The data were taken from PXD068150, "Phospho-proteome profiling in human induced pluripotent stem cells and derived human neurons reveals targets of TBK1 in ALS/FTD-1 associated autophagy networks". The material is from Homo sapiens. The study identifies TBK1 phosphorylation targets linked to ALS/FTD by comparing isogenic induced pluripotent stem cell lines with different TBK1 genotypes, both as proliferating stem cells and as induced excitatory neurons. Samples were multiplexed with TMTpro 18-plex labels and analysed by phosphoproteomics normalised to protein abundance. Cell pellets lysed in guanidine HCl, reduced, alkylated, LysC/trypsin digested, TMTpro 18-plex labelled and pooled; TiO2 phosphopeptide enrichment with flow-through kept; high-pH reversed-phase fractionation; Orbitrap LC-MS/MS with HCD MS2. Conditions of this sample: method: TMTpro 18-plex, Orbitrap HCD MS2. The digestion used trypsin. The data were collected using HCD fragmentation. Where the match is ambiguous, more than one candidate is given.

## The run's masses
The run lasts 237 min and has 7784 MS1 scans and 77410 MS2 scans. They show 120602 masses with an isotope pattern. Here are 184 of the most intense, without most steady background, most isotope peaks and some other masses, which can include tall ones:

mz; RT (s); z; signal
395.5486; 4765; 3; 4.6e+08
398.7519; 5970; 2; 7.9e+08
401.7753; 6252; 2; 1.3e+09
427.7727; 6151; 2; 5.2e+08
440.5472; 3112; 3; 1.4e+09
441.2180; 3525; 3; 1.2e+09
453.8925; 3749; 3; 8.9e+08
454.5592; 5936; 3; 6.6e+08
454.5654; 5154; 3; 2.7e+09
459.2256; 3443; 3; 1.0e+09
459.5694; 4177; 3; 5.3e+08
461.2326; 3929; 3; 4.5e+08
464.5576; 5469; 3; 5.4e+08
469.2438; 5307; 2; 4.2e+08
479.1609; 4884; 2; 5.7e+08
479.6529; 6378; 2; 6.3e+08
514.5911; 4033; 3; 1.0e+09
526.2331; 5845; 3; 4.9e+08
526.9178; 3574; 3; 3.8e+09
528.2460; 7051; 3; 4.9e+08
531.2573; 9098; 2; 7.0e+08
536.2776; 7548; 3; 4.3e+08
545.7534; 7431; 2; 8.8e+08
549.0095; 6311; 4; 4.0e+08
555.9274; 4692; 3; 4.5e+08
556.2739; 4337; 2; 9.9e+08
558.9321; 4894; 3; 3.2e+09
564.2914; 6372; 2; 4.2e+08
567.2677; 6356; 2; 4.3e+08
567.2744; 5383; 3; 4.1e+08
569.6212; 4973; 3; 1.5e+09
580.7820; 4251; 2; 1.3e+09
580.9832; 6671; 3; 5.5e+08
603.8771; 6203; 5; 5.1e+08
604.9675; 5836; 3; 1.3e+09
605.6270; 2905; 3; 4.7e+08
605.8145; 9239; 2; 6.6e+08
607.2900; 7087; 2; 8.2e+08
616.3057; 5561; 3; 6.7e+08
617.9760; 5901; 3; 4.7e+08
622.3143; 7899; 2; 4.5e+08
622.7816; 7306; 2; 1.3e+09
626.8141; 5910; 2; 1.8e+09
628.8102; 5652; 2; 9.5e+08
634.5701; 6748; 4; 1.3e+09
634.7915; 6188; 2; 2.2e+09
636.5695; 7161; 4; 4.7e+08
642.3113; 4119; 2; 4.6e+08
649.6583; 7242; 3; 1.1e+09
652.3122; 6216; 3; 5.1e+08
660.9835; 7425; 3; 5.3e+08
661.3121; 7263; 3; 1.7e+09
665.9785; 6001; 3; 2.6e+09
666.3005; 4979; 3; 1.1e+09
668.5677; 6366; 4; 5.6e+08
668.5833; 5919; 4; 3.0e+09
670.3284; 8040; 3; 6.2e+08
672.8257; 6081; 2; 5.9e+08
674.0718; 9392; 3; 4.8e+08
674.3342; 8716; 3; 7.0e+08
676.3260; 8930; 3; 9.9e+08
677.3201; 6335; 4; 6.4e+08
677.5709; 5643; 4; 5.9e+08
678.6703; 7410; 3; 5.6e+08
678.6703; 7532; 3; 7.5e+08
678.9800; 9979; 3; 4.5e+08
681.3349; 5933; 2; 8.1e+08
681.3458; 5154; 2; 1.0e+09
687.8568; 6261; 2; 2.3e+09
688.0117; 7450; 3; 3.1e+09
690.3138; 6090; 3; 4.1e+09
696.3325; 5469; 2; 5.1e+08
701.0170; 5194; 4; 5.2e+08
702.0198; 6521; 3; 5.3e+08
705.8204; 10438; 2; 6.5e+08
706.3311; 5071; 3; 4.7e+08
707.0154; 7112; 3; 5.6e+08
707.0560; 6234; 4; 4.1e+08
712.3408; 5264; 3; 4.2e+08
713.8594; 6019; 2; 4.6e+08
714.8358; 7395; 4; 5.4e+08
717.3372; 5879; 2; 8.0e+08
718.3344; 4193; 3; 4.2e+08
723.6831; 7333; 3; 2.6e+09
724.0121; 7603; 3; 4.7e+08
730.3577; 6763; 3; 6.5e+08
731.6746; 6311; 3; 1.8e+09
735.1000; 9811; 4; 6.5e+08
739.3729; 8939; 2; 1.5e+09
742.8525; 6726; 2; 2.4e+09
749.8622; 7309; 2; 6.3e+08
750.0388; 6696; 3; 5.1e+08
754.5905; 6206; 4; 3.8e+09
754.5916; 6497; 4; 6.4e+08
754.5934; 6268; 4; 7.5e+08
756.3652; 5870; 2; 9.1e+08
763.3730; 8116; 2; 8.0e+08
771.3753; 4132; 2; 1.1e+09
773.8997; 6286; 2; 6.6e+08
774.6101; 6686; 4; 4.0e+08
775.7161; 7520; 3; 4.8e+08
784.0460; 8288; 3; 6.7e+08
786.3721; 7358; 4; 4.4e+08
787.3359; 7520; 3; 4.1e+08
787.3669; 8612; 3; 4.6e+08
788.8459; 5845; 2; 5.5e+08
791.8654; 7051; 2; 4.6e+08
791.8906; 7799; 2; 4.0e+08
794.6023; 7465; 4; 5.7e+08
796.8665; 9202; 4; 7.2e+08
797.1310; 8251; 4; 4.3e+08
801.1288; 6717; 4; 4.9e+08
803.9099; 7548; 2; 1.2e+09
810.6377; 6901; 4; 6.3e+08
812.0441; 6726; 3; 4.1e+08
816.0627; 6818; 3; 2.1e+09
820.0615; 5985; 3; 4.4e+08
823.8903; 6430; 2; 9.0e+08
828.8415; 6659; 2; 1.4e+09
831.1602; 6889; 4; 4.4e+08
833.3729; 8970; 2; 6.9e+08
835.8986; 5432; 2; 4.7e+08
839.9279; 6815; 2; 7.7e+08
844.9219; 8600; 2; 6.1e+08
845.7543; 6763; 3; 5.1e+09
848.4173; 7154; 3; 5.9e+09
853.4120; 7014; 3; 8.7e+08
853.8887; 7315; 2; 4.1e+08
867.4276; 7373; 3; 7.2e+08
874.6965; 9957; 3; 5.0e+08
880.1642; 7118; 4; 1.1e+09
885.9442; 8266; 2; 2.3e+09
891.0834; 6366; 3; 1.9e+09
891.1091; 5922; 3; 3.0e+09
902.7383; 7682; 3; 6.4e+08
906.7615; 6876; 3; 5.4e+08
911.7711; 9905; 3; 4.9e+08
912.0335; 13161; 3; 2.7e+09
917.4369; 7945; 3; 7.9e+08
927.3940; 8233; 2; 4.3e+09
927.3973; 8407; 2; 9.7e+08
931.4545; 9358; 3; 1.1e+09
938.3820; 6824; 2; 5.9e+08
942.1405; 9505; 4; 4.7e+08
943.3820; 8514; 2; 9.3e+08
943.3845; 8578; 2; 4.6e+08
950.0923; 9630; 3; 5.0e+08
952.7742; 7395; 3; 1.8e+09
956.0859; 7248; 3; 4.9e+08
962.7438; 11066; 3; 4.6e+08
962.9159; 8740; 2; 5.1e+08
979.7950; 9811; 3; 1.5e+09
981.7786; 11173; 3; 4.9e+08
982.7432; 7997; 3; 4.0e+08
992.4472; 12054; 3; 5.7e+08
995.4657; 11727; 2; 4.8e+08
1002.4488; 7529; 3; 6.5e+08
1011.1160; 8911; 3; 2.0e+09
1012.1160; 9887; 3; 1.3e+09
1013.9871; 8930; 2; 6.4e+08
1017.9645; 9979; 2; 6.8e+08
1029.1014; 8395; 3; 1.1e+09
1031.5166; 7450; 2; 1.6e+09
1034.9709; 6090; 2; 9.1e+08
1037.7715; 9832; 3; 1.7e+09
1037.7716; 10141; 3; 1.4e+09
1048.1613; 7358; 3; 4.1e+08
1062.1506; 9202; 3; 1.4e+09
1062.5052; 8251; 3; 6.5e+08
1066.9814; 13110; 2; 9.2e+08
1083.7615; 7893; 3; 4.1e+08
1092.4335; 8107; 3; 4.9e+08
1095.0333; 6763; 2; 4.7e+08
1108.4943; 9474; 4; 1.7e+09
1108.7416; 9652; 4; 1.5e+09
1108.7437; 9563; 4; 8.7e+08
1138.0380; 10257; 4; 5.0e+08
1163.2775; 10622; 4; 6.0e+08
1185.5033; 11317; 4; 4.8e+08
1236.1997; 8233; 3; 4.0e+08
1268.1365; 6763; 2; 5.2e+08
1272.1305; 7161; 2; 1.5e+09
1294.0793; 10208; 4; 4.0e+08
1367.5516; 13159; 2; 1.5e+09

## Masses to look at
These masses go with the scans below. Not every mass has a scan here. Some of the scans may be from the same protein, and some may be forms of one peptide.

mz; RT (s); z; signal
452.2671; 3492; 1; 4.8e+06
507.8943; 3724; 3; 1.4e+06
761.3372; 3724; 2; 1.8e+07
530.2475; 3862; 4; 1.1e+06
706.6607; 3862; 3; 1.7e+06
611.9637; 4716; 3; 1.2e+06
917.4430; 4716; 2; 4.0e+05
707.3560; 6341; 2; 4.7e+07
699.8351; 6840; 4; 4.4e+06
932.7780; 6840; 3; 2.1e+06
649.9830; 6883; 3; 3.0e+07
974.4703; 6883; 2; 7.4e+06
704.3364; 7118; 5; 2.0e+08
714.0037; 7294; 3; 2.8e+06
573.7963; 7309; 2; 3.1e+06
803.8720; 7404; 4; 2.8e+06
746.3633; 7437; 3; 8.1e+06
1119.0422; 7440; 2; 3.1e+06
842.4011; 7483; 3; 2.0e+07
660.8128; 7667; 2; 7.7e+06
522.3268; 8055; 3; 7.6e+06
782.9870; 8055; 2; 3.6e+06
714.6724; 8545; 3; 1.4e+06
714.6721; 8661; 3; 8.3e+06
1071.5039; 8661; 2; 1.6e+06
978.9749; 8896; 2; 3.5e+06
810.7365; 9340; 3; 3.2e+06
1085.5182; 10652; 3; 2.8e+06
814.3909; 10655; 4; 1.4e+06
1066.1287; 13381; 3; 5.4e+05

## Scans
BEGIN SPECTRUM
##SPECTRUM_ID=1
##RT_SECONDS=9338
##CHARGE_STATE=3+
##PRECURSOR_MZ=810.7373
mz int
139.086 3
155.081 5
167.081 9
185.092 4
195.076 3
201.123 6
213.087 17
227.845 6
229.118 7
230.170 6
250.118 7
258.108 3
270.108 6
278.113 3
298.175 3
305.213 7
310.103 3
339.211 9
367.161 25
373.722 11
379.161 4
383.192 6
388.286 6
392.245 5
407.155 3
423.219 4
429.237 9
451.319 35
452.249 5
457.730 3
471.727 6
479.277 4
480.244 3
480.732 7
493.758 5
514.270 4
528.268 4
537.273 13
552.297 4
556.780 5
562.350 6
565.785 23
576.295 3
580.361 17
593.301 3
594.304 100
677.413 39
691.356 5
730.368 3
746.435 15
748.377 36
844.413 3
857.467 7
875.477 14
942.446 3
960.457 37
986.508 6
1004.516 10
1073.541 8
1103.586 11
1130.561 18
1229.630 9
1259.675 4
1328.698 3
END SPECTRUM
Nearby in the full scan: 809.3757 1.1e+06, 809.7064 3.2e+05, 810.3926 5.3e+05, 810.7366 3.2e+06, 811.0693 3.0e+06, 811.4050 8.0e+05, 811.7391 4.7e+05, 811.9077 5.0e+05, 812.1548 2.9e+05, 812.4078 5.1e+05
Matched peaks:
  594.304 b3
  677.413 y3
  960.457 b7
  748.377 b5
  451.319 y1
  367.161 internal DPGP
  1130.561 b9
  213.087 internal DP
  580.361 y2
  746.435 y4-H3PO4
  875.477 y5-H3PO4
  373.722 y4-H3PO4²⁺
  1103.586 y7-H3PO4
  1004.516 y6-H3PO4
  339.211 y3²⁺
  1229.630 b10
  1073.541 b8
  229.118 internal DI
  305.213 intact tag
  201.123 internal DI-CO
  562.350 y2-H2O
  270.108 internal DPG
  383.192 internal GPDI
  392.245 b1
  691.356 b4
  155.081 internal PG
  479.277 b2
  1259.675 y9-H3PO4
  552.297 y7-H3PO4²⁺
  185.092 internal DP-CO
  1328.698 b11
  480.244 internal PGPDI
  844.413 y4
  576.295 b3-H2O
  942.446 b7-H2O
  730.368 b5-H2O
Call: [TMTpro]-SSDPGPDIGVVEES[Phospho]PEK[TMTpro]
P(correct): 99%
Source protein: Treslin (TICRR, Q7Z2Z1)

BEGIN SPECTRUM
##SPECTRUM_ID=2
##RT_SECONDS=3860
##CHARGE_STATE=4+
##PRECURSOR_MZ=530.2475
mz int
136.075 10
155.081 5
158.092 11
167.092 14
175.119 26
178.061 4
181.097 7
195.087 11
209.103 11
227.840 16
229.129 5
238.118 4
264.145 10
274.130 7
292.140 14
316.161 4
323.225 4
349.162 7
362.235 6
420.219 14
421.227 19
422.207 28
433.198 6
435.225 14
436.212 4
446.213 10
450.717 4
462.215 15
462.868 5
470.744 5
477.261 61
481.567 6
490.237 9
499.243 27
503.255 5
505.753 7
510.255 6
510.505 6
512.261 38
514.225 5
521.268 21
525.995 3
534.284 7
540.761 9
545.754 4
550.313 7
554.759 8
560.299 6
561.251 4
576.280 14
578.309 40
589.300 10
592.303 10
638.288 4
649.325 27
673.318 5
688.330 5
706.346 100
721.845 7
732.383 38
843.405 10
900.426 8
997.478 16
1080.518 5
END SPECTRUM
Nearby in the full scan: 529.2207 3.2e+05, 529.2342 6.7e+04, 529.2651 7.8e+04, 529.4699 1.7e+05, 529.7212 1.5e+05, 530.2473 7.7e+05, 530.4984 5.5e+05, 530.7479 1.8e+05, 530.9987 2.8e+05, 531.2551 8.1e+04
Matched peaks:
  706.346 y8
  477.261 b2
  578.309 b3
  732.383 b5
  512.261 b8-H3PO4²⁺
  422.207 y9²⁺
  499.243 y11²⁺
  649.325 y7
  175.119 y1
  521.268 y5
  997.478 y11
  420.219 y4
  435.225 b6²⁺
  292.140 internal PGH
  167.092 internal GH-CO
  576.280 y13-H3PO4²⁺
  209.103 internal HA
  195.087 internal GH
  158.092 y1-NH3
  589.300 b10-H3PO4²⁺
  592.303 y6
  843.405 y9
  540.761 y12-H3PO4²⁺
  490.237 y11-H2O²⁺
  900.426 y10
  550.313 a3
  349.162 internal PGHG
  721.845 y16-H3PO4²⁺
  505.753 parent-H3PO4⁴⁺
  560.299 b3-H2O
  362.235 b1
  503.255 y5-H2O
  155.081 internal PG
  1080.518 y12-H3PO4
  688.330 y8-H2O
  462.868 y14³⁺
  229.129 y2-NH3
  514.225 y16³⁺
  673.318 y15-H3PO4²⁺
  470.744 b7²⁺
  561.251 b8²⁺
  450.717 y10²⁺
  316.161 y3-NH3
  638.288 b10²⁺
Call: [TMTpro]-GDTPGHAT[Phospho]PGHGGATSSAR
P(correct): 99%
Source protein: Splicing factor 3B subunit 1 (SF3B1, O75533)

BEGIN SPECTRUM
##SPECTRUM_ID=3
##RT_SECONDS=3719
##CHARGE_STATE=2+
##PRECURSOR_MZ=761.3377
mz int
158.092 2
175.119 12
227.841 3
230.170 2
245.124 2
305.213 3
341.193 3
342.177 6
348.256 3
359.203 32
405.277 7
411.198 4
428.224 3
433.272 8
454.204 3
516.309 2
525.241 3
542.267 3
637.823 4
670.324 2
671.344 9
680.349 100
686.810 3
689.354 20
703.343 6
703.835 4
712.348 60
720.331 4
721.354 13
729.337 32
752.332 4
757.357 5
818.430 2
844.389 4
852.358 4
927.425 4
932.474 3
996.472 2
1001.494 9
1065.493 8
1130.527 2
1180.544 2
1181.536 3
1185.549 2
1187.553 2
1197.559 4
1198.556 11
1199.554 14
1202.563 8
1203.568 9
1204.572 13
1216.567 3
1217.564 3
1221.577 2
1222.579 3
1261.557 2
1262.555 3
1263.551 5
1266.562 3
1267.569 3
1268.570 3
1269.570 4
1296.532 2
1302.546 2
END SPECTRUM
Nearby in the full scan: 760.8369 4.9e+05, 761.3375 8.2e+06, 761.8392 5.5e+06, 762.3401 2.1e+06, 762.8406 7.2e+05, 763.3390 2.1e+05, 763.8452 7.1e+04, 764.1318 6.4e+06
Matched peaks:
  712.348 parent-H3PO4²⁺
  359.203 y3
  729.337 parent-CH4SO²⁺
  175.119 y1
  433.272 b1
  1065.493 b7-H3PO4
  405.277 a1
  342.177 y3-NH3
  757.357 y7-H3PO4
  844.389 y8-H3PO4
  752.332 parent-H2O²⁺
  428.224 y4-H3PO4
  932.474 b6-CH4SO
  341.193 y3-H2O
  305.213 intact tag
  542.267 y5-H3PO4
  516.309 b2-CH4SO
  670.324 y6-H3PO4
  245.124 y2-NH3
  158.092 y1-NH3
  818.430 b5-CH4SO
  996.472 b6
Call: [TMTpro]-QM[Oxidation]SSQNS[Phospho]PSR
P(correct): 99%
Source protein: Nuclear receptor coactivator 1 (NCOA1, Q15788)

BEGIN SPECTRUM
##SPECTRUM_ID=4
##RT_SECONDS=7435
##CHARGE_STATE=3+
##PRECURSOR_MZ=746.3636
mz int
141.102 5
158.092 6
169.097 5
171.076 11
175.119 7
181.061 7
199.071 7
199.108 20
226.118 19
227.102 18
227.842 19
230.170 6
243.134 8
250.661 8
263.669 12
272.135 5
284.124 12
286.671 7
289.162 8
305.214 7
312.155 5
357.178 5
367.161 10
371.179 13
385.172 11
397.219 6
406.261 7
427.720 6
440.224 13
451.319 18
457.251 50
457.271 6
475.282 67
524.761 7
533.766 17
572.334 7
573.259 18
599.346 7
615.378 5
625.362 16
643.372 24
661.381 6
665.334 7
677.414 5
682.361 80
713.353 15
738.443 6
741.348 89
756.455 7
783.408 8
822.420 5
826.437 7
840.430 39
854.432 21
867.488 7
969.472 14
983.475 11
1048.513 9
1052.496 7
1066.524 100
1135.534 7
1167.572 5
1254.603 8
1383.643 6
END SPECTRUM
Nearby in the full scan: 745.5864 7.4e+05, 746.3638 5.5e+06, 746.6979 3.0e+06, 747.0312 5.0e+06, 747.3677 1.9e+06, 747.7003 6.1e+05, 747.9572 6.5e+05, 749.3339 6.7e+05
Matched peaks:
  1066.524 y11
  741.348 b4
  682.361 y7
  475.282 b2-H3PO4
  457.251 y5
  840.430 y9
  643.372 b4-H3PO4
  854.432 b5
  199.108 internal TP
  226.118 internal PQ
  227.102 internal PE
  573.259 b2
  533.766 y11²⁺
  713.353 a4
  969.472 y10
  440.224 y5-NH3
  284.124 internal PEG
  983.475 b6
  385.172 internal TPEG
  1048.513 y11-H2O
  783.408 y8
  243.134 internal IE
  1254.603 y13
  289.162 y3
  305.214 intact tag
  826.437 a5
  1052.496 b7-H2O
  572.334 b3-H3PO4
  524.761 y11-H2O²⁺
  406.261 b1
  665.334 y7-NH3
  756.455 b5-H3PO4
  175.119 y1
  158.092 y1-NH3
  1383.643 y14
  141.102 internal PA-CO
  169.097 internal PA
  822.420 y9-H2O
  272.135 y3-NH3
  1167.572 y12
Call: [TMTpro]-TS[Phospho]PAIESTPEGTPQPAGGR
P(correct): 99%
Source protein: Inositol polyphosphate multikinase (IPMK, Q8NFU5)

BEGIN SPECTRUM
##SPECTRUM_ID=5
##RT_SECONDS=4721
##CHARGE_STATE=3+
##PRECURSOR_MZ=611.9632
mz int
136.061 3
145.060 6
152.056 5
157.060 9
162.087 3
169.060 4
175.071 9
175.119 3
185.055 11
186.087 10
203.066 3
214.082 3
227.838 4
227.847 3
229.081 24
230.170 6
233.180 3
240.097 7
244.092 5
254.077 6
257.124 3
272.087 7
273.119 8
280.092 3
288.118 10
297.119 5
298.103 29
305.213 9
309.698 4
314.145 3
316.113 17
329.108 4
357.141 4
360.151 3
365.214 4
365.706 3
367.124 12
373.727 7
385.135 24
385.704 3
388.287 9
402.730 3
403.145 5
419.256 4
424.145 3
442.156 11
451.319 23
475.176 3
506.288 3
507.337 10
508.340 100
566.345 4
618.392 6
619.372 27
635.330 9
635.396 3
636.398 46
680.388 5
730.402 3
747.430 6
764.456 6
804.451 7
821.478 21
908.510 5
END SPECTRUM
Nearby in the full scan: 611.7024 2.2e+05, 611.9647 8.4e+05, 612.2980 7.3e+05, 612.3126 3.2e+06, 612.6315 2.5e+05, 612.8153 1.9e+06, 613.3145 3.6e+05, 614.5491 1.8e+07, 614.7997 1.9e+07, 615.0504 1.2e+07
Matched peaks:
  451.319 y1
  635.330 b3
  305.213 intact tag
  680.388 y3
  566.345 y2
  419.256 b1
  506.288 b2
Call: [TMTpro]-NSEM[Oxidation]ENENDK[TMTpro]
P(correct): 90%
Source protein: DCC-interacting protein 13-beta (APPL2, Q8NEU8)

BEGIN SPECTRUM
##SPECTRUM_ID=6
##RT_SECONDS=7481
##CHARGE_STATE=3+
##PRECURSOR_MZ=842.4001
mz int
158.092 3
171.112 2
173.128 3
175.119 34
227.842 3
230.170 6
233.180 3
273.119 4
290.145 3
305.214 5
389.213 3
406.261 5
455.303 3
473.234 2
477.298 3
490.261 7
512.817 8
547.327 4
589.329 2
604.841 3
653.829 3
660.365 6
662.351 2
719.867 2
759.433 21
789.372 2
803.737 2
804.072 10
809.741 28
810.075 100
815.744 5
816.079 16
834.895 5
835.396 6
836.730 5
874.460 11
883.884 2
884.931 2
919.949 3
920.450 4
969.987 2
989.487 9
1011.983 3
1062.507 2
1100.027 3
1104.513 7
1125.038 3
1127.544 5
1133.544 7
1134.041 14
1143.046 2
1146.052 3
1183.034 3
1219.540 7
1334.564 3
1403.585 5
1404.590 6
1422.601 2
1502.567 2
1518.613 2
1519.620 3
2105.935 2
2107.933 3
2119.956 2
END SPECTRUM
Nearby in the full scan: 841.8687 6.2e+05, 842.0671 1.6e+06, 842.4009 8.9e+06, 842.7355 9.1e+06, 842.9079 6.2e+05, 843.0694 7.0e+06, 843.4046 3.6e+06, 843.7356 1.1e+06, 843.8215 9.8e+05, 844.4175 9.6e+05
Matched peaks:
  175.119 y1
  809.741 parent-H3PO4³⁺
  759.433 y7
  874.460 y8
  989.487 y9
  512.817 b4²⁺
  1104.513 y10
  1219.540 y11
  490.261 y4
  835.396 b10-H3PO4²⁺+i
  1404.590 y13-H3PO4+i
  660.365 y6
  305.214 intact tag
  406.261 b1
  834.895 b10-H3PO4²⁺
  836.730 parent-NH3³⁺
  1403.585 y13-H3PO4
  547.327 b5-H3PO4²⁺
  273.119 y2-NH3
  920.450 b12-H3PO4²⁺+i
  158.092 y1-NH3
  604.841 b6-H3PO4²⁺
  290.145 y2
  919.949 b12-H3PO4²⁺
  1519.620 y14-H3PO4+i
  1334.564 y12
  477.298 b2
  455.303 b3²⁺
  653.829 b6²⁺
  389.213 y3
  883.884 b10²⁺
  1518.613 y14-H3PO4
  662.351 b7-H3PO4²⁺
  589.329 y5
  719.867 b8-H3PO4²⁺
  171.112 internal VA
  473.234 y4-NH3
Call: [TMTpro]-TAK[TMTpro]DS[Phospho]DDDDDVAVTVDR
P(correct): 99%
Source protein: Syntaxin-1A (STX1A, Q16623)

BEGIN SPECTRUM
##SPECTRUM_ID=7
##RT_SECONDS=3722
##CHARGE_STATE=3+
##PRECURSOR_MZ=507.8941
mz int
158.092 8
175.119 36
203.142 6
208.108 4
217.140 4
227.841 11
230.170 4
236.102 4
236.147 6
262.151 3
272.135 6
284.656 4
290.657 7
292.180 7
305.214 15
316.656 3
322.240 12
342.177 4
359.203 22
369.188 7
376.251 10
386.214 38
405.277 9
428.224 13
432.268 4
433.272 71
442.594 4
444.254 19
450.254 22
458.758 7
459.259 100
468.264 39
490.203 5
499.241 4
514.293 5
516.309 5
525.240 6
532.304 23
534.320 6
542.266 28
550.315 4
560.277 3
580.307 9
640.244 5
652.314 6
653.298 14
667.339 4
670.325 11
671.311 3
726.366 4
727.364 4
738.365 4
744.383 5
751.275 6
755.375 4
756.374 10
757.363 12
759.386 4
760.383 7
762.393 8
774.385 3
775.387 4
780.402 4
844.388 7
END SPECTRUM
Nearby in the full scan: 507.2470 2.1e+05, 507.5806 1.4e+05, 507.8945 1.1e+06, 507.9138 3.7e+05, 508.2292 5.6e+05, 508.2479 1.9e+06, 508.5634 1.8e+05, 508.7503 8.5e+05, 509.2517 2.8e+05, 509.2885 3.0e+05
Same neutral mass as scan 3, in a different charge state and at about the same time. Recurring here: scan 3's b1, y1 and y3.
Matched peaks:
  433.272 b1
  175.119 y1
  542.266 y5-H3PO4
  359.203 y3
  305.214 intact tag
  428.224 y4-H3PO4
  757.363 y7-H3PO4
  670.325 y6-H3PO4
  580.307 b2
  405.277 a1
  158.092 y1-NH3
  844.388 y8-H3PO4
  751.275 y6-NH3
  516.309 b2-CH4SO
  640.244 y5
  342.177 y3-NH3
  667.339 b3
  262.151 y2
Call: [TMTpro]-QM[Oxidation]SSQNS[Phospho]PSR
P(correct): 98%
Source protein: Nuclear receptor coactivator 1 (NCOA1, Q15788)

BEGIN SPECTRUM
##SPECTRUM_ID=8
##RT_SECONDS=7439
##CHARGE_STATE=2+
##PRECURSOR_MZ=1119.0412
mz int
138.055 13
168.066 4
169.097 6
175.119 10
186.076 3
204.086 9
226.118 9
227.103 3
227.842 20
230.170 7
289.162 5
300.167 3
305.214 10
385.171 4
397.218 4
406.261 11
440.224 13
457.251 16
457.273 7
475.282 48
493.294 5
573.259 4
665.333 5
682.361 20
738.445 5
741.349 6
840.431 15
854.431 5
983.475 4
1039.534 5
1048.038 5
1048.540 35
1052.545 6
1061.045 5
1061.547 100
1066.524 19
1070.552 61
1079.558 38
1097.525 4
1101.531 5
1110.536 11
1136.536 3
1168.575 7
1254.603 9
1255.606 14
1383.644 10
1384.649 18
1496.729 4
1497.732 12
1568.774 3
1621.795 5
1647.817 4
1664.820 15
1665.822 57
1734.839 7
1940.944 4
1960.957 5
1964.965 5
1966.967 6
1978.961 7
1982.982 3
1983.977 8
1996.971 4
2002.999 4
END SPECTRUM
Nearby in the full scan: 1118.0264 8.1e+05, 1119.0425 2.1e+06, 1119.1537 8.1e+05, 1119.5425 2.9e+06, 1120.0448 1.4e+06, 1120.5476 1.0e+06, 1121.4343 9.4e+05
The same neutral mass as scan 4, in a different charge state and at about the same time. Recurring here: scan 4's y1, y3, y5, y7, y9, y11, y13 and y14.
Matched peaks:
  475.282 b2-H3PO4
  682.361 y7
  1066.524 y11
  457.251 y5
  840.431 y9
  1664.820 y17
  440.224 y5-NH3
  406.261 b1
  1110.536 parent-NH3²⁺
  1383.644 y14
  305.214 intact tag
  175.119 y1
  1254.603 y13
  226.118 internal PAG
  741.349 b4
  854.431 b5
  665.333 y7-NH3
  289.162 y3
  1496.729 y15
  983.475 b6
  385.171 internal TPEG
  573.259 b2
Call: [TMTpro]-TS[Phospho]PAIESTPEGTPQPAGGR
P(correct): 99%
Source protein: Inositol polyphosphate multikinase (IPMK, Q8NFU5)

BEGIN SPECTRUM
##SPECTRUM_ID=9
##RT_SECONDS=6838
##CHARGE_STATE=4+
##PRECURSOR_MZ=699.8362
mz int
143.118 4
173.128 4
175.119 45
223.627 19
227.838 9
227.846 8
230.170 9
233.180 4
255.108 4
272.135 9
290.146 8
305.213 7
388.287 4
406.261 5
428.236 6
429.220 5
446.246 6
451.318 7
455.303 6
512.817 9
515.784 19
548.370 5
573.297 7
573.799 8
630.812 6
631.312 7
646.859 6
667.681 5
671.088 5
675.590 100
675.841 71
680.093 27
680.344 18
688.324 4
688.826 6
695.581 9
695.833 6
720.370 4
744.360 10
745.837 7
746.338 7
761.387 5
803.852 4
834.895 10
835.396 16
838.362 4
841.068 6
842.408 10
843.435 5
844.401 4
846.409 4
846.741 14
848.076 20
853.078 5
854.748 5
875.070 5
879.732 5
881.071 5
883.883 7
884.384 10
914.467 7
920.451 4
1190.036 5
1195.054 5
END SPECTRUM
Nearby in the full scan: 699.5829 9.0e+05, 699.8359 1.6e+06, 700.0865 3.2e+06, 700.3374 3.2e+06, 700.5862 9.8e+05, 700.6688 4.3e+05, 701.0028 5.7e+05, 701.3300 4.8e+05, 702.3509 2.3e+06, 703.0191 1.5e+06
Relative to scan 6, this peptide measures about 271.14 Da heavier. Shared peaks include scan 6's b1, b3²⁺, b4²⁺, b10²⁺, y1 and y2. Moved by the same mass: that scan's y4 to 761.387 (y6 here).
Matched peaks:
  175.119 y1
  223.627 y3²⁺
  515.784 y9²⁺
  835.396 b10-H3PO4²⁺+i
  744.360 y6-NH3
  834.895 b10-H3PO4²⁺
  884.384 b10²⁺+i
  272.135 y2-H2O
  695.581 parent-NH3⁴⁺
  512.817 b4²⁺
  290.146 y2
  573.799 y10²⁺+i
  746.338 y13²⁺+i
  573.297 y10²⁺
  631.312 y11²⁺+i
  914.467 y8-NH3
  745.837 y13²⁺
  305.213 intact tag
  883.883 b10²⁺
  688.826 y12²⁺+i
  695.833 parent-NH3⁴⁺+i
  446.246 y3
  630.812 y11²⁺
  428.236 y3-H2O
  455.303 b3²⁺
  406.261 b1
  761.387 y6
  429.220 y3-NH3
  843.435 y7-NH3
  688.324 y12²⁺
Call: [TMTpro]-TAK[TMTpro]DS[Phospho]DDDDDVAVTVDRDR
P(correct): 99%
Source protein: Syntaxin-1A (STX1A, Q16623)

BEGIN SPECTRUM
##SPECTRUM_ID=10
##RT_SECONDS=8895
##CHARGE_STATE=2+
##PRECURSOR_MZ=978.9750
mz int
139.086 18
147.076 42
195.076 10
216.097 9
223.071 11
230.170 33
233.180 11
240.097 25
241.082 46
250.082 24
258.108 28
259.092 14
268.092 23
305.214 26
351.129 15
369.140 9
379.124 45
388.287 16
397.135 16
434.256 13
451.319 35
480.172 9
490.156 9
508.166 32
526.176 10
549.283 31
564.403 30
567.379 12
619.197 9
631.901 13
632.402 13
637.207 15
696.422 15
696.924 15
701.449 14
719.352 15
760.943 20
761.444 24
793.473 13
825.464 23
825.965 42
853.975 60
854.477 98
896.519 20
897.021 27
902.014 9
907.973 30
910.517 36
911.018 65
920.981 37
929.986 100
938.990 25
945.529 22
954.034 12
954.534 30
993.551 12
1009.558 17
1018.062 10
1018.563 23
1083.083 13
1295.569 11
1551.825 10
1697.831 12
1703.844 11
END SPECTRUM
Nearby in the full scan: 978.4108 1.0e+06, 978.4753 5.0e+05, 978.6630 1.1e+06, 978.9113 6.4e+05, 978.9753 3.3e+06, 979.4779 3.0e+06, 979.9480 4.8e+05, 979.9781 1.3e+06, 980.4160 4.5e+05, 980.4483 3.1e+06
Matched peaks:
  929.986 parent-H3PO4²⁺
  451.319 y1
  549.283 b2
  564.403 y2
  305.214 intact tag
  719.352 b4-H3PO4
  434.256 b1
  793.473 y4
  993.551 y6
  1295.569 b9-H3PO4
Call: [TMTpro]-EDT[Phospho]SFAENDIK[TMTpro]
P(correct): 50%
Next best: [TMTpro]-EDTS[Phospho]FAENDIK[TMTpro], probability 50%
Source protein: Breast cancer type 1 susceptibility protein (BRCA1, P38398)

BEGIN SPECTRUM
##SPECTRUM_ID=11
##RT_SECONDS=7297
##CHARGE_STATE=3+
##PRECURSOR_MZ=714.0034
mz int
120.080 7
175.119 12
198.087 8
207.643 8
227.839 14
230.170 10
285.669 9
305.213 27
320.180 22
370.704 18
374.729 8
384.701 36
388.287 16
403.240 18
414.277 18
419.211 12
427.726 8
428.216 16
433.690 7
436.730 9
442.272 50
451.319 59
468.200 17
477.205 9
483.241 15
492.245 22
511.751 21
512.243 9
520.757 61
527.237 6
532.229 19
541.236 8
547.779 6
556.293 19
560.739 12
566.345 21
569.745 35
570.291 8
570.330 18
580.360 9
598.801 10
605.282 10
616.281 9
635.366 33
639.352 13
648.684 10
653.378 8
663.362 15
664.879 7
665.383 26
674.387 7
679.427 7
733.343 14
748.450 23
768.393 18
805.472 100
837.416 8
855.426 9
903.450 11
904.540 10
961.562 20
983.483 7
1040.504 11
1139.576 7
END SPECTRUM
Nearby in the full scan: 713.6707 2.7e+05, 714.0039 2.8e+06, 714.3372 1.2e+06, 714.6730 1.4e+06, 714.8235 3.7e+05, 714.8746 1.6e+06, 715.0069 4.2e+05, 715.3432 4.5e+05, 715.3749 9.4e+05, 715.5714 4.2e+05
Matched peaks:
  805.472 y5-H3PO4
  520.757 b7-H3PO4²⁺
  451.319 y1
  442.272 b1
  384.701 b4-H3PO4²⁺
  569.745 b7²⁺
  635.366 y3-H3PO4
  305.213 intact tag
  748.450 y4-H3PO4
  492.245 b6-H3PO4²⁺
  320.180 b3-H3PO4²⁺
  566.345 y2
  961.562 y7-H3PO4
  532.229 b6-H2O²⁺
  570.330 b2
  403.240 y5-H3PO4²⁺
  768.393 b4-H3PO4
  414.277 a1
  468.200 b5-H2O²⁺
  428.216 b5-H3PO4²⁺
  733.343 y3
  639.352 b3-H3PO4
  560.739 b7-H2O²⁺
  903.450 y5
  1040.504 b7-H3PO4
  598.801 b9-H3PO4²⁺
  904.540 y6-H3PO4
  285.669 b2²⁺
  855.426 b5-H3PO4
  477.205 b5²⁺
  570.291 b8-H3PO4²⁺
  541.236 b6²⁺
  374.729 y4-H3PO4²⁺
  983.483 b6-H3PO4
  1139.576 b8-H3PO4
  433.690 b4²⁺
Call: [TMTpro]-HQS[Phospho]ESQGVGLS[Phospho]DK[TMTpro]
P(correct): 99%
Source protein: Breast cancer type 1 susceptibility protein (BRCA1, P38398)

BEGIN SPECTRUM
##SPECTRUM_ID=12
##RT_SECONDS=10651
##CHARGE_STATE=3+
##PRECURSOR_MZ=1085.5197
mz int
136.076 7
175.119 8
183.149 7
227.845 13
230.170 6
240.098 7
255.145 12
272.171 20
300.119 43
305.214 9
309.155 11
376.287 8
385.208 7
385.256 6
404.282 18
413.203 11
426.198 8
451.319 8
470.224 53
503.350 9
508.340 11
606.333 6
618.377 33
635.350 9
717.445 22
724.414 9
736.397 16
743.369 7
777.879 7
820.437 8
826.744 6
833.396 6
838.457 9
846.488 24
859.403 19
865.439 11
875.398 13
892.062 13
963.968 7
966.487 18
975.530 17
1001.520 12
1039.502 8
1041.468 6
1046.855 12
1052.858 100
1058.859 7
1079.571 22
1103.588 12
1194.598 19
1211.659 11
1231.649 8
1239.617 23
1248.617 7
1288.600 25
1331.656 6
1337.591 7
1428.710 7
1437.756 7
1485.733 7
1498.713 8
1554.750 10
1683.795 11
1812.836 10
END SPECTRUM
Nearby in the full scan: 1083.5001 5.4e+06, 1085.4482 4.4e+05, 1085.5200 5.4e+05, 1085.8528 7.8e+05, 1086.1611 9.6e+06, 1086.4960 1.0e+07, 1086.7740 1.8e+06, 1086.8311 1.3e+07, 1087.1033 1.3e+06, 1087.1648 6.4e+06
Matched peaks:
  1052.858 parent-H3PO4³⁺
  618.377 b3
  846.488 b5
  717.445 b4
  1079.571 y9
  272.171 y2
  1194.598 y10
  966.487 y8
  404.282 b1
  975.530 b6
  736.397 y6
  1103.588 b7
  255.145 y2-NH3
  1683.795 y15-H3PO4
  865.439 y7
  1554.750 y14-H3PO4
  1812.836 y16-H3PO4
  305.214 intact tag
  503.350 b2
  635.350 y5
  376.287 a1
  1039.502 b16-H3PO4²⁺
  1231.649 b8
  175.119 y1
  777.879 y14-H3PO4²⁺
  1485.733 y13
  136.076 imm(Y)
  1428.710 y12
  743.369 y13²⁺
  1331.656 y11
  385.256 y3
Call: [TMTpro]-VVDVEEQQLEES[Phospho]GPHDLTETSYLPR
P(correct): 99%
Source protein: Breast cancer type 1 susceptibility protein (BRCA1, P38398)

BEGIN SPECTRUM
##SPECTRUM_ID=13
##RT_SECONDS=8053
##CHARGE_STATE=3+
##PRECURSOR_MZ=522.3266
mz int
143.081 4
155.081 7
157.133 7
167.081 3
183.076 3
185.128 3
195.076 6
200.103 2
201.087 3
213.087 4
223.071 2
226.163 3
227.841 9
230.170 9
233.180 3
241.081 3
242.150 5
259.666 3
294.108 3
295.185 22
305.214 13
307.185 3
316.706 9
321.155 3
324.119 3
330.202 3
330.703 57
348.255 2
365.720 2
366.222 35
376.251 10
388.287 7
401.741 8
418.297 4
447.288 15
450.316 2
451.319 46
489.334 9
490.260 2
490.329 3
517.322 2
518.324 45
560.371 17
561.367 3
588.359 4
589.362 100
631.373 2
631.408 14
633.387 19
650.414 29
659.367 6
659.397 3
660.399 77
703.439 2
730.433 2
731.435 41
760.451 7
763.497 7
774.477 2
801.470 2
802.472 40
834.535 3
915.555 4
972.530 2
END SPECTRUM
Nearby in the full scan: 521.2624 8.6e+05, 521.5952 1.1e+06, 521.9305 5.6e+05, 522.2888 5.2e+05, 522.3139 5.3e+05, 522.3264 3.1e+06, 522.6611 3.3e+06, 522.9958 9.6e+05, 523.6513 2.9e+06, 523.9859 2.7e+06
Matched peaks:
  589.362 b4
  660.399 b5
  451.319 y1
  518.324 b3
  731.435 b6
  802.472 b7
  650.414 y3
  633.387 y3-NH3
  447.288 b2
  305.214 intact tag
  376.251 b1
  763.497 y4
  157.133 internal AL-CO
  242.150 internal LQ
  915.555 b8
  143.081 internal AA
  185.128 internal AL
  561.367 a4
  226.163 y1²⁺
  490.329 a3
  834.535 y5
  348.255 a1
  703.439 a6
  200.103 internal QA
  774.477 a7
Call: [TMTpro]-AAAAAAALQAK[TMTpro]
P(correct): 99%
Source protein: Large ribosomal subunit protein uL4 (RPL4, P36578)

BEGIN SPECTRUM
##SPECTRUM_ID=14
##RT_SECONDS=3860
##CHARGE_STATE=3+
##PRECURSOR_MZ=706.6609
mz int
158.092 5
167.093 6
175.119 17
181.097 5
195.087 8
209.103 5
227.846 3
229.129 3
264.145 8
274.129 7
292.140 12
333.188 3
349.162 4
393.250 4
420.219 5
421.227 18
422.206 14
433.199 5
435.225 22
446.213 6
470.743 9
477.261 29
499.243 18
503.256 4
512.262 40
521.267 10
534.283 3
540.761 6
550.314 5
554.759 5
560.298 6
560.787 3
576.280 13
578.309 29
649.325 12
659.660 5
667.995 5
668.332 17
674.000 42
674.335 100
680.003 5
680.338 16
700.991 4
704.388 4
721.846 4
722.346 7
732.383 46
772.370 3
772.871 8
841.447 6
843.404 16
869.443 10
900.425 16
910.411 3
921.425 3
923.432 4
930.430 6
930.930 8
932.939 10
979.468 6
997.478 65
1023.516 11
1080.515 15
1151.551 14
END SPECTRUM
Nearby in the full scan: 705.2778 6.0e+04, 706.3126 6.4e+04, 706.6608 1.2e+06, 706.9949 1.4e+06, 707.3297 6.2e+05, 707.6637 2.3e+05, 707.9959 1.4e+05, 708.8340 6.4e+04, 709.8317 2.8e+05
The same neutral mass as scan 2, in a different charge state and at about the same time. Shared peaks include that scan's y4, y5, y7, y9, y9²⁺, y10, y11 and y11²⁺.
Matched peaks:
  674.335 parent-H3PO4³⁺+i
  997.478 y11
  732.383 b5
  674.000 parent-H3PO4³⁺
  512.262 b8-H3PO4²⁺
  477.261 b2
  578.309 b3
  435.225 b6²⁺
  499.243 y11²⁺
  175.119 y1
  843.404 y9
  900.425 y10
  1080.515 y12-H3PO4
  422.206 y9²⁺
  1151.551 y13-H3PO4
  576.280 y13-H3PO4²⁺
  649.325 y7
  292.140 internal PGH
  1023.516 b8-H3PO4
  521.267 y5
  869.443 b6
  470.743 b7²⁺
  195.087 internal GH
  722.346 y16-H3PO4²⁺+i
  540.761 y12-H3PO4²⁺
  979.468 y11-H2O
  167.093 internal GH-CO
  841.447 a6
  560.298 b3-H2O
  420.219 y4
  550.314 a3
  209.103 internal HA
  158.092 y1-NH3
  503.256 y5-H2O
  721.846 y16-H3PO4²⁺
  704.388 a5
  349.162 internal PGHG
  700.991 parent-NH3³⁺
  560.787 b9-H3PO4²⁺
  229.129 y2-NH3
  333.188 y3
  772.370 y17-H3PO4²⁺
Call: [TMTpro]-GDTPGHAT[Phospho]PGHGGATSSAR
P(correct): 99%
Source protein: Splicing factor 3B subunit 1 (SF3B1, O75533)

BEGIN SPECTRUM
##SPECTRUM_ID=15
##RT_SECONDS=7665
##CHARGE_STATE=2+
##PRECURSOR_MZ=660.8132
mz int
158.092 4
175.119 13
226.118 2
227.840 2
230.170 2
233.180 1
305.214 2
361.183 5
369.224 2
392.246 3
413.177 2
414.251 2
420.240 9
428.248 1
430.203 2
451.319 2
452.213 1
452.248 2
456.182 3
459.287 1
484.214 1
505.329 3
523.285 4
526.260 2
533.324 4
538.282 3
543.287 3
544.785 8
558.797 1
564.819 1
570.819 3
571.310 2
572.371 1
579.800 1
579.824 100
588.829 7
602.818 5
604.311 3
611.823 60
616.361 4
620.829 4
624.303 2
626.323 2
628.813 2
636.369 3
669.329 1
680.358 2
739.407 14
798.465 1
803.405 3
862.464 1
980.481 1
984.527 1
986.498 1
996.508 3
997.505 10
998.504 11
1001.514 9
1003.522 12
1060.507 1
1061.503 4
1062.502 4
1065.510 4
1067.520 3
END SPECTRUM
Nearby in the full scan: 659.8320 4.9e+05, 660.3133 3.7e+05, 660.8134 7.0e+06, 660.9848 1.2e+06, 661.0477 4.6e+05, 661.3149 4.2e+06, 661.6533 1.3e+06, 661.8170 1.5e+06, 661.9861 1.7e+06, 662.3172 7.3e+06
Matched peaks:
  611.823 parent-H3PO4²⁺
  175.119 y1
  420.240 b1
  361.183 y3
  533.324 b2
  158.092 y1-NH3
  616.361 b3-CH4SO
  803.405 y7-H3PO4
  543.287 y5-H3PO4
  392.246 a1
  505.329 a2
  628.813 parent-CH4SO²⁺
  430.203 y4-H3PO4
  680.358 b3
  305.214 intact tag
  862.464 b5-H3PO4
Call: [TMTpro]-DLM[Oxidation]LS[Phospho]GER
P(correct): 99%
Source protein: Breast cancer type 1 susceptibility protein (BRCA1, P38398)

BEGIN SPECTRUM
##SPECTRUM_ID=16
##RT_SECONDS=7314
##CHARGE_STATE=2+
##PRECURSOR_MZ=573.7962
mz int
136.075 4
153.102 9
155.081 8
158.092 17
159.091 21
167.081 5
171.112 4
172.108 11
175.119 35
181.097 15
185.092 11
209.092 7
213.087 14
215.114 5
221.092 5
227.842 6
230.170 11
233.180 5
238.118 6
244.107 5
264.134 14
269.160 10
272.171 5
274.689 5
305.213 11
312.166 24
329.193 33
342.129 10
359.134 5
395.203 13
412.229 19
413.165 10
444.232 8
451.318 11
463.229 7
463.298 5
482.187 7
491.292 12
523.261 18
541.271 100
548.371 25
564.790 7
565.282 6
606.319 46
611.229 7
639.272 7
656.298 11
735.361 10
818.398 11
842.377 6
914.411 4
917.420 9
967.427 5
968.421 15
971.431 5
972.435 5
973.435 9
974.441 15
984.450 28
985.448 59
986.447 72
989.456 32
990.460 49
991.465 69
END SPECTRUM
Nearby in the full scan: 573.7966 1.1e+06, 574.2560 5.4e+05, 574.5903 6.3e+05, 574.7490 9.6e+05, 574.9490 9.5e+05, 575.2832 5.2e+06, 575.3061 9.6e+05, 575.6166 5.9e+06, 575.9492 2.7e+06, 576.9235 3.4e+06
Matched peaks:
  541.271 y5
  606.319 b2
  175.119 y1
  329.193 y3
  312.166 y3-NH3
  159.091 imm(W)
  412.229 y4
  523.261 y5-H2O
  158.092 y1-NH3
  395.203 y4-NH3
  491.292 b1
  305.213 intact tag
  818.398 b4
  656.298 y6
  735.361 b3
  639.272 y6-NH3
  564.790 parent-H2O²⁺
  565.282 parent-NH3²⁺
  238.118 internal T[Dehydrated]PG
  463.298 a1
  215.114 y2-NH3
Call: [TMTpro]-WDET[Dehydrated]PGR
P(correct): 90%
Source protein: Splicing factor 3B subunit 1 (SF3B1, O75533)

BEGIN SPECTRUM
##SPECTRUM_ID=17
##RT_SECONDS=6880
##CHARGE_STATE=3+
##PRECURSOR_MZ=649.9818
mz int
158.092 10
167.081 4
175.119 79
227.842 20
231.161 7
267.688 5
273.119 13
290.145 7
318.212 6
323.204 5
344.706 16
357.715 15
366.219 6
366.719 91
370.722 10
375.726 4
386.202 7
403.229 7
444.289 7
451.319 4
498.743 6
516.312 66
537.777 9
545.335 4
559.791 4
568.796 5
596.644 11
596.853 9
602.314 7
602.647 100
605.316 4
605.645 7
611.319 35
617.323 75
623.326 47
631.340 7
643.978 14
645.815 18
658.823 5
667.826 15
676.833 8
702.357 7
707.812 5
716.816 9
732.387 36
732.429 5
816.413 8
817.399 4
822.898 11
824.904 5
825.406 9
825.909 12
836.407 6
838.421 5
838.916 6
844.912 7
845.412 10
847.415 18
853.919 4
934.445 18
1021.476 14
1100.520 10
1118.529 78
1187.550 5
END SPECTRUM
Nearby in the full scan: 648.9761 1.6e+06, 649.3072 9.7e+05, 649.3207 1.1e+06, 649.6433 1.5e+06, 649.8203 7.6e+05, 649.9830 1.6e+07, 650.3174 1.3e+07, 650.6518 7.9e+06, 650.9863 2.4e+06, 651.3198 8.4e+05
Matched peaks:
  366.719 b4-H3PO4²⁺
  175.119 y1
  1118.529 y10
  617.323 parent-H3PO4³⁺
  516.312 y4
  732.387 y6
  847.415 y7
  934.445 y8
  667.826 b10-H3PO4²⁺
  643.978 parent-H2O³⁺
  1021.476 y9
  273.119 y2-NH3
  158.092 y1-NH3
  1100.520 y10-H2O
  716.816 b10²⁺
  403.229 y3
  231.161 b1²⁺
  386.202 y3-NH3
  631.340 y5
  290.145 y2
  838.916 b13-H3PO4²⁺+i
  498.743 b6-H2O²⁺
  838.421 b13-H3PO4²⁺
  732.429 b4-H3PO4
  707.812 b10-H2O²⁺
  323.204 b3-H2O²⁺
  1187.550 y11-H3PO4
  545.335 b2-NH3
  559.791 b8-H3PO4²⁺
Call: [TMTpro]-RTTS[Phospho]PSSDTDLLDR
P(correct): 90%
Next best: [TMTpro]-RTT[Phospho]SPSSDTDLLDR, probability 10%
Source protein: PHD finger protein 12 (PHF12, Q96QT6)

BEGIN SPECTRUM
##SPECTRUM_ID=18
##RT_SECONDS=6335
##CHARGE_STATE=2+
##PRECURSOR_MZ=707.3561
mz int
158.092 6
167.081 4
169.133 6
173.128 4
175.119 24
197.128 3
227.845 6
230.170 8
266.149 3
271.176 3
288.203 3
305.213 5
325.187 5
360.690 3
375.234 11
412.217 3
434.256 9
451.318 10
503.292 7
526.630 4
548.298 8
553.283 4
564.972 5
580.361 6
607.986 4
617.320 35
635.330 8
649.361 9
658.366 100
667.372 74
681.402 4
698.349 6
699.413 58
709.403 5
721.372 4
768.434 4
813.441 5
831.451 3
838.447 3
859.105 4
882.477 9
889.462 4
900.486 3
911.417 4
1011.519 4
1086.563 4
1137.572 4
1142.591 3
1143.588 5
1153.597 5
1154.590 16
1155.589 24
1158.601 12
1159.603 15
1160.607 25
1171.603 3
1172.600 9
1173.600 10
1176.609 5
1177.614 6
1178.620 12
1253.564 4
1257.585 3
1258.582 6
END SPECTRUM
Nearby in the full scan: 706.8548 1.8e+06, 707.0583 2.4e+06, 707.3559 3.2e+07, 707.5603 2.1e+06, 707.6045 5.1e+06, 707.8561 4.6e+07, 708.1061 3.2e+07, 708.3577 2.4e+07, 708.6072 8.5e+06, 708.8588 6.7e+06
Matched peaks:
  658.366 parent-H3PO4²⁺
  699.413 y6
  617.320 b3-H3PO4
  175.119 y1
  375.234 y3
  882.477 y8-H3PO4
  434.256 b1
  548.298 b2
  503.292 y4
  698.349 parent-H2O²⁺
  158.092 y1-NH3
  169.133 internal PV-CO
  325.187 internal PVQ
  305.213 intact tag
  813.441 b5-H3PO4
  681.402 y6-H2O
  911.417 b5
  768.434 y7-H3PO4
  288.203 y2
  197.128 internal PV
  271.176 y2-NH3
  412.217 internal PVQS
Call: [TMTpro]-ENS[Phospho]PVQSIR
P(correct): 99%
Source protein: Treslin (TICRR, Q7Z2Z1)

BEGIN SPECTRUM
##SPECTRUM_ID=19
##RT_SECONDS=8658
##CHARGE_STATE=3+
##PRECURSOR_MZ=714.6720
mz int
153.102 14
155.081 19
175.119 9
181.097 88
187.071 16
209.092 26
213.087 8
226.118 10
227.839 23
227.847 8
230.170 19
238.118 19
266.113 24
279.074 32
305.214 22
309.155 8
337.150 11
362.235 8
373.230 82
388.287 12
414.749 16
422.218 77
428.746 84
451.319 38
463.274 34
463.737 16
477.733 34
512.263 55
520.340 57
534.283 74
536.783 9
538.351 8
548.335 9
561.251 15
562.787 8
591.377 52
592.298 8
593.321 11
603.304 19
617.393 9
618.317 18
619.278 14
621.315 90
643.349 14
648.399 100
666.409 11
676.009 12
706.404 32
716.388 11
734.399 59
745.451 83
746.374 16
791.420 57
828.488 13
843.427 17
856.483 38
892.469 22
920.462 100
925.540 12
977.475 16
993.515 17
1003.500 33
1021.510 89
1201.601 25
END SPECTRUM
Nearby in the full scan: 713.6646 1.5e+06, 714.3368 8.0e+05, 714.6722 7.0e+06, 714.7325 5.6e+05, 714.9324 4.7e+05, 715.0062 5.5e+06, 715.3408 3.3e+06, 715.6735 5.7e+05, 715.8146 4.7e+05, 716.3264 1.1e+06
Matched peaks:
  648.399 y4-H3PO4
  920.462 b7
  621.315 b4
  1021.510 b8
  745.451 y5-H3PO4
  373.230 y5-H3PO4²⁺
  422.218 y5²⁺
  534.283 b3
  734.399 b5
  791.420 b6
  520.340 y2-H3PO4
  512.263 y7-H3PO4²⁺
  591.377 y3-H3PO4
  451.319 y1
  1003.500 b8-H2O
  706.404 a5
  279.074 internal PT[Phospho]
  1201.601 b10-H3PO4
  305.214 intact tag
  892.469 a7
  155.081 internal PG
  603.304 b4-H2O
  618.317 y2
  993.515 a8
  843.427 y5
  463.737 y6-H3PO4²⁺
  187.071 internal GE
  746.374 y4
  561.251 y7²⁺
  716.388 b5-H2O
  593.321 a4
  226.118 internal PGA
  562.787 y8-H3PO4²⁺
  362.235 b1
Call: [TMTpro]-GGDSIGETPT[Phospho]PGAS[Phospho]K[TMTpro]
P(correct): 99%
Source protein: Splicing factor 3B subunit 1 (SF3B1, O75533)

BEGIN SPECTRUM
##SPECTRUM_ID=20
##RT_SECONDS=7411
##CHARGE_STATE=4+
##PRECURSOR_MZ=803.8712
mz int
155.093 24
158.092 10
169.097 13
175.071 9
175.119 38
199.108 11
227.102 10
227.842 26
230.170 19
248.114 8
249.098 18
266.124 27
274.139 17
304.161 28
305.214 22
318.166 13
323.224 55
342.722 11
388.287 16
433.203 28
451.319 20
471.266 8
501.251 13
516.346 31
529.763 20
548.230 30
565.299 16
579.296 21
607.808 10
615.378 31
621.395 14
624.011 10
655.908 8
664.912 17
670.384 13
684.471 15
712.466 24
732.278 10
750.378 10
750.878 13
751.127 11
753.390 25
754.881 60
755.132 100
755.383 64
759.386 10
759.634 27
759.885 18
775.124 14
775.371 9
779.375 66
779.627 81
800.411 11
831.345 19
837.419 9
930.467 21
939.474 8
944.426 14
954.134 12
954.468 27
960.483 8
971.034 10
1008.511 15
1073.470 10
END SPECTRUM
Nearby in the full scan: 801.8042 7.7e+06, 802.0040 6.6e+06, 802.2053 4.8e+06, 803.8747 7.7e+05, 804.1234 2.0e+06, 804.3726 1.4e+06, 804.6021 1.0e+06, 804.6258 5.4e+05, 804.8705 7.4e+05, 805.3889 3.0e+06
Matched peaks:
  779.627 parent-H3PO4⁴⁺+i
  779.375 parent-H3PO4⁴⁺
  175.119 y1
  548.230 y4
  433.203 y3
  304.161 y2
  753.390 y10-H3PO4²⁺
  305.214 intact tag
  579.296 b8²⁺
  529.763 b7²⁺
  831.345 y7-H3PO4
  944.426 y8-H3PO4
  501.251 b6²⁺
  607.808 b9²⁺
  158.092 y1-NH3
  732.278 y6-H3PO4
  1073.470 y9-H3PO4
Call: [TMTpro]-HQSESQGVGLS[Phospho]DK[TMTpro]ELVS[Phospho]DDEER
P(correct): 99%
Source protein: Breast cancer type 1 susceptibility protein (BRCA1, P38398)

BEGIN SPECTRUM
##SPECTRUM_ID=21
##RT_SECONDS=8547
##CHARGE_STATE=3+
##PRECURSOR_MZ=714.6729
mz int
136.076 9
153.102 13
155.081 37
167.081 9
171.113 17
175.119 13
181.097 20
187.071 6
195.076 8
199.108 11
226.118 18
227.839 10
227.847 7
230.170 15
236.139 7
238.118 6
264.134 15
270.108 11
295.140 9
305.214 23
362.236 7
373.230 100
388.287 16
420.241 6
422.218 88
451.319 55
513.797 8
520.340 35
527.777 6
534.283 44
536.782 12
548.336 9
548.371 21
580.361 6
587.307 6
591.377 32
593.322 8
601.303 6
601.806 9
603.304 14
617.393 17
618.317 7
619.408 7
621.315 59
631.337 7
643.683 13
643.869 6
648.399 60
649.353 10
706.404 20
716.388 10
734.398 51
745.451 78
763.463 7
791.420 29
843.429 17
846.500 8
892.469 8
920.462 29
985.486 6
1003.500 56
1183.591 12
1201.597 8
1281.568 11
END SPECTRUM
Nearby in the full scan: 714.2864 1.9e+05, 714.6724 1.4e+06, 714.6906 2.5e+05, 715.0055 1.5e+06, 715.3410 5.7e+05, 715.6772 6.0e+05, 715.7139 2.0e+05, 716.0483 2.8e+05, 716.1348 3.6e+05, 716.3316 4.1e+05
Same precursor as scan 19, but 2 min earlier. A modification may sit on another residue here, which would move the fragments between the two sites. Shared peaks include scan 19's b4, b5, b6, b7, y1, y2, y5 and y5²⁺.
Matched peaks:
  373.230 y5-H3PO4²⁺
  422.218 y5²⁺
  745.451 y5-H3PO4
  648.399 y4-H3PO4
  621.315 b4
  1003.500 b8-H3PO4
  451.319 y1
  734.398 b5
  534.283 b3
  155.081 internal PG
  520.340 y2-H3PO4
  591.377 y3-H3PO4
  920.462 b7
  791.420 b6
  305.214 intact tag
  181.097 internal PT-H2O
  706.404 a5
  226.118 internal PGA
  843.429 y5
  171.113 internal IG
  603.304 b4-H2O
  199.108 internal PT
  1281.568 b10-H2O
  716.388 b5-H2O
  892.469 a7
  1201.597 b10-H3PO4
  846.500 y6-H3PO4
  593.322 a4
  362.236 b1
  618.317 y2
  187.071 internal GE
Call: [TMTpro]-GGDSIGET[Phospho]PTPGAS[Phospho]K[TMTpro]
P(correct): 99%
Source protein: Splicing factor 3B subunit 1 (SF3B1, O75533)

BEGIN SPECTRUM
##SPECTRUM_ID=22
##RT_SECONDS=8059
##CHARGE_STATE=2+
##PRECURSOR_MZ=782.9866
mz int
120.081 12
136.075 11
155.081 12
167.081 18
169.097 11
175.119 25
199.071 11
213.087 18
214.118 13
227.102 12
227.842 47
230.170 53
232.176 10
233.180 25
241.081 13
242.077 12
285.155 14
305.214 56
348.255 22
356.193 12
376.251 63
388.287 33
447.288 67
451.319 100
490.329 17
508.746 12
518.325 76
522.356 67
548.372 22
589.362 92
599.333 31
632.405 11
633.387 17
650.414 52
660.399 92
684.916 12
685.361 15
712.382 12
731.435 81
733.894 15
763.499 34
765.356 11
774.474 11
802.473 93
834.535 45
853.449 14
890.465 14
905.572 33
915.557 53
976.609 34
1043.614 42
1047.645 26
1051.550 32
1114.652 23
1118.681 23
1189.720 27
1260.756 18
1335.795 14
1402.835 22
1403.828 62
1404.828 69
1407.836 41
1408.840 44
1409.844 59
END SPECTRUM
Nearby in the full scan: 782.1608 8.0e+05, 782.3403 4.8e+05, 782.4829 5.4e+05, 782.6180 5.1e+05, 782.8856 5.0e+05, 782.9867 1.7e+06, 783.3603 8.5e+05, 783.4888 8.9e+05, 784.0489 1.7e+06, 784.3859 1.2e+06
Same neutral mass as scan 13, at another charge and at about the same time. Shared peaks include that scan's b5, b6, b7, b8, y1, y3, y4 and y5.
Matched peaks:
  451.319 y1
  802.473 b7
  589.362 b4
  660.399 b5
  731.435 b6
  518.325 b3
  522.356 y2
  447.288 b2
  376.251 b1
  305.214 intact tag
  915.557 b8
  650.414 y3
  834.535 y5
  1043.614 b9
  976.609 y7
  763.499 y4
  905.572 y6
  1189.720 y10
  1047.645 y8
  1114.652 b10
  1118.681 y9
  348.255 a1
  633.387 y3-NH3
  490.329 a3
  285.155 internal AAAA
  214.118 internal AAA
  632.405 y3-H2O
  774.474 parent-NH3²⁺
Call: [TMTpro]-AAAAAAALQAK[TMTpro]
P(correct): 99%
Source protein: Large ribosomal subunit protein uL4 (RPL4, P36578)

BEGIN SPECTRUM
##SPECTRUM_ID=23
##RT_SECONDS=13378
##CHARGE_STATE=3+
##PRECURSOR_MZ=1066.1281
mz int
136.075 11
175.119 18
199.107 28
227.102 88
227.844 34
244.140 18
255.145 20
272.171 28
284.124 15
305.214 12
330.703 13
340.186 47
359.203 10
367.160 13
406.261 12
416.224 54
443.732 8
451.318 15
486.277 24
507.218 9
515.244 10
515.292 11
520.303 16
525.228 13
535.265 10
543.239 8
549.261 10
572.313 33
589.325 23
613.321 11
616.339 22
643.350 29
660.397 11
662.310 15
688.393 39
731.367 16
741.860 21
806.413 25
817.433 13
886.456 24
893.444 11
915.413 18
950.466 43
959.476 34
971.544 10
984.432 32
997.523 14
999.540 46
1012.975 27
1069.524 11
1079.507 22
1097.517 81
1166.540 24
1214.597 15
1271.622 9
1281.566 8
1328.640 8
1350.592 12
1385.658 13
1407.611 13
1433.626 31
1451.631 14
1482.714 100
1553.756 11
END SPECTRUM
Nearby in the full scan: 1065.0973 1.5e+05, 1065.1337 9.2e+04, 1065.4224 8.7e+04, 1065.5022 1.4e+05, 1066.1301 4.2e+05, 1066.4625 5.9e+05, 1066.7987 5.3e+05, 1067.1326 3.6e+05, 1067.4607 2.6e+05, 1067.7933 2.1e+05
Matched peaks:
  227.102 internal PE
  1097.517 b7-H3PO4
  416.224 y4
  340.186 internal LPE
  950.466 y10
  688.393 b4-H3PO4
  572.313 y6
  984.432 b6-H3PO4
  643.350 y7
  199.107 internal PE-CO
  272.171 y2
  806.413 y8
  1166.540 y12
  589.325 b3-H3PO4
  1079.507 y11
  255.145 y2-NH3
  175.119 y1
  915.413 b5
  520.303 b2
  1451.631 y15-H3PO4
  817.433 b5-H3PO4
  406.261 b1
  305.214 intact tag
  1350.592 y14-H3PO4
  136.075 imm(Y)
  515.292 y5
  893.444 y9
  359.203 y3
  1281.566 y13
Call: [TMTpro]-TNS[Phospho]VES[Phospho]LPELLTS[Phospho]DSEGSYAGVGSPR
P(correct): 90%
Next best: [TMTpro]-TNS[Phospho]VES[Phospho]LPELLT[Phospho]SDSEGSYAGVGSPR, probability 10%
Source protein: Inhibitor of Bruton tyrosine kinase (IBTK, Q9P2D0)

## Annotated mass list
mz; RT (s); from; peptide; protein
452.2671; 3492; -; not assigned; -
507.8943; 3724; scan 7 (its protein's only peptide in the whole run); [TMTpro]-QM[Oxidation]SSQNS[Phospho]PSR; NCOA1 (rests on one peptide)
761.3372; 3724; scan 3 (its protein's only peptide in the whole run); [TMTpro]-QM[Oxidation]SSQNS[Phospho]PSR; NCOA1 (rests on one peptide)
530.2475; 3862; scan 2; [TMTpro]-GDTPGHAT[Phospho]PGHGGATSSAR; SF3B1
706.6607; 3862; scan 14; [TMTpro]-GDTPGHAT[Phospho]PGHGGATSSAR; SF3B1
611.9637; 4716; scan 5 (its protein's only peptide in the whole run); [TMTpro]-NSEM[Oxidation]ENENDK[TMTpro]; APPL2 (rests on one peptide)
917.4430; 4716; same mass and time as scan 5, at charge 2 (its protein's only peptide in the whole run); [TMTpro]-NSEM[Oxidation]ENENDK[TMTpro]; APPL2 (rests on one peptide)
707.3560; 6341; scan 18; [TMTpro]-ENS[Phospho]PVQSIR; TICRR
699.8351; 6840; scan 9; [TMTpro]-TAK[TMTpro]DS[Phospho]DDDDDVAVTVDRDR; STX1A
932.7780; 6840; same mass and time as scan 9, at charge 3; [TMTpro]-TAK[TMTpro]DS[Phospho]DDDDDVAVTVDRDR; STX1A
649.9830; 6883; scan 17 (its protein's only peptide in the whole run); [TMTpro]-RTTS[Phospho]PSSDTDLLDR (site uncertain); PHF12 (rests on one peptide)
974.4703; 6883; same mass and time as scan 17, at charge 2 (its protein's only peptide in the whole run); [TMTpro]-RTTS[Phospho]PSSDTDLLDR (site uncertain); PHF12 (rests on one peptide)
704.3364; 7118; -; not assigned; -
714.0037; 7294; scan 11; [TMTpro]-HQS[Phospho]ESQGVGLS[Phospho]DK[TMTpro]; BRCA1
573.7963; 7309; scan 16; [TMTpro]-WDET[Dehydrated]PGR; SF3B1
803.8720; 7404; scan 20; [TMTpro]-HQSESQGVGLS[Phospho]DK[TMTpro]ELVS[Phospho]DDEER; BRCA1
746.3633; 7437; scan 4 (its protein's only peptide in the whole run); [TMTpro]-TS[Phospho]PAIESTPEGTPQPAGGR; IPMK (rests on one peptide)
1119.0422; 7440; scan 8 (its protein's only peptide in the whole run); [TMTpro]-TS[Phospho]PAIESTPEGTPQPAGGR; IPMK (rests on one peptide)
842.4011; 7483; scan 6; [TMTpro]-TAK[TMTpro]DS[Phospho]DDDDDVAVTVDR; STX1A
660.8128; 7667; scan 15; [TMTpro]-DLM[Oxidation]LS[Phospho]GER; BRCA1
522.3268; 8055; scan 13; [TMTpro]-AAAAAAALQAK[TMTpro]; RPL4
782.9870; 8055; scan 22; [TMTpro]-AAAAAAALQAK[TMTpro]; RPL4
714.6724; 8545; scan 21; [TMTpro]-GGDSIGET[Phospho]PTPGAS[Phospho]K[TMTpro]; SF3B1
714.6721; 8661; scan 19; [TMTpro]-GGDSIGETPT[Phospho]PGAS[Phospho]K[TMTpro]; SF3B1
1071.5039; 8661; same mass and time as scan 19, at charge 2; [TMTpro]-GGDSIGETPT[Phospho]PGAS[Phospho]K[TMTpro]; SF3B1
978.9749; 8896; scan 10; [TMTpro]-EDT[Phospho]SFAENDIK[TMTpro] (site uncertain); BRCA1
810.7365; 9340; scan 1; [TMTpro]-SSDPGPDIGVVEES[Phospho]PEK[TMTpro]; TICRR
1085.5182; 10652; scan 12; [TMTpro]-VVDVEEQQLEES[Phospho]GPHDLTETSYLPR; BRCA1
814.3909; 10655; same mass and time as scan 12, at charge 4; [TMTpro]-VVDVEEQQLEES[Phospho]GPHDLTETSYLPR; BRCA1
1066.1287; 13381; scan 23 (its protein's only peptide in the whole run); [TMTpro]-TNS[Phospho]VES[Phospho]LPELLTS[Phospho]DSEGSYAGVGSPR (site uncertain); IBTK (rests on one peptide)

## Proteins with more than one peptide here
- Scans 1 and 18: 2 peptides of Treslin (TICRR, Q7Z2Z1). These scans cover residues 988-1004 and 1055-1063 of its 1910 residues.
- Scans 2, 14, 16, 19 and 21: 3 peptides of Splicing factor 3B subunit 1 (SF3B1, O75533). These scans cover residues 232-238, 271-289 and 319-333 of its 1304 residues.
- Scans 6 and 9: 2 peptides of Syntaxin-1A (STX1A, Q16623). These scans cover residues 10-28 of its 288 residues.
- Scans 10, 11, 12, 15 and 20: 5 peptides of Breast cancer type 1 susceptibility protein (BRCA1, P38398). These scans cover residues 749-756, 1161-1171, 1326-1347 and 1531-1555 of its 1863 residues.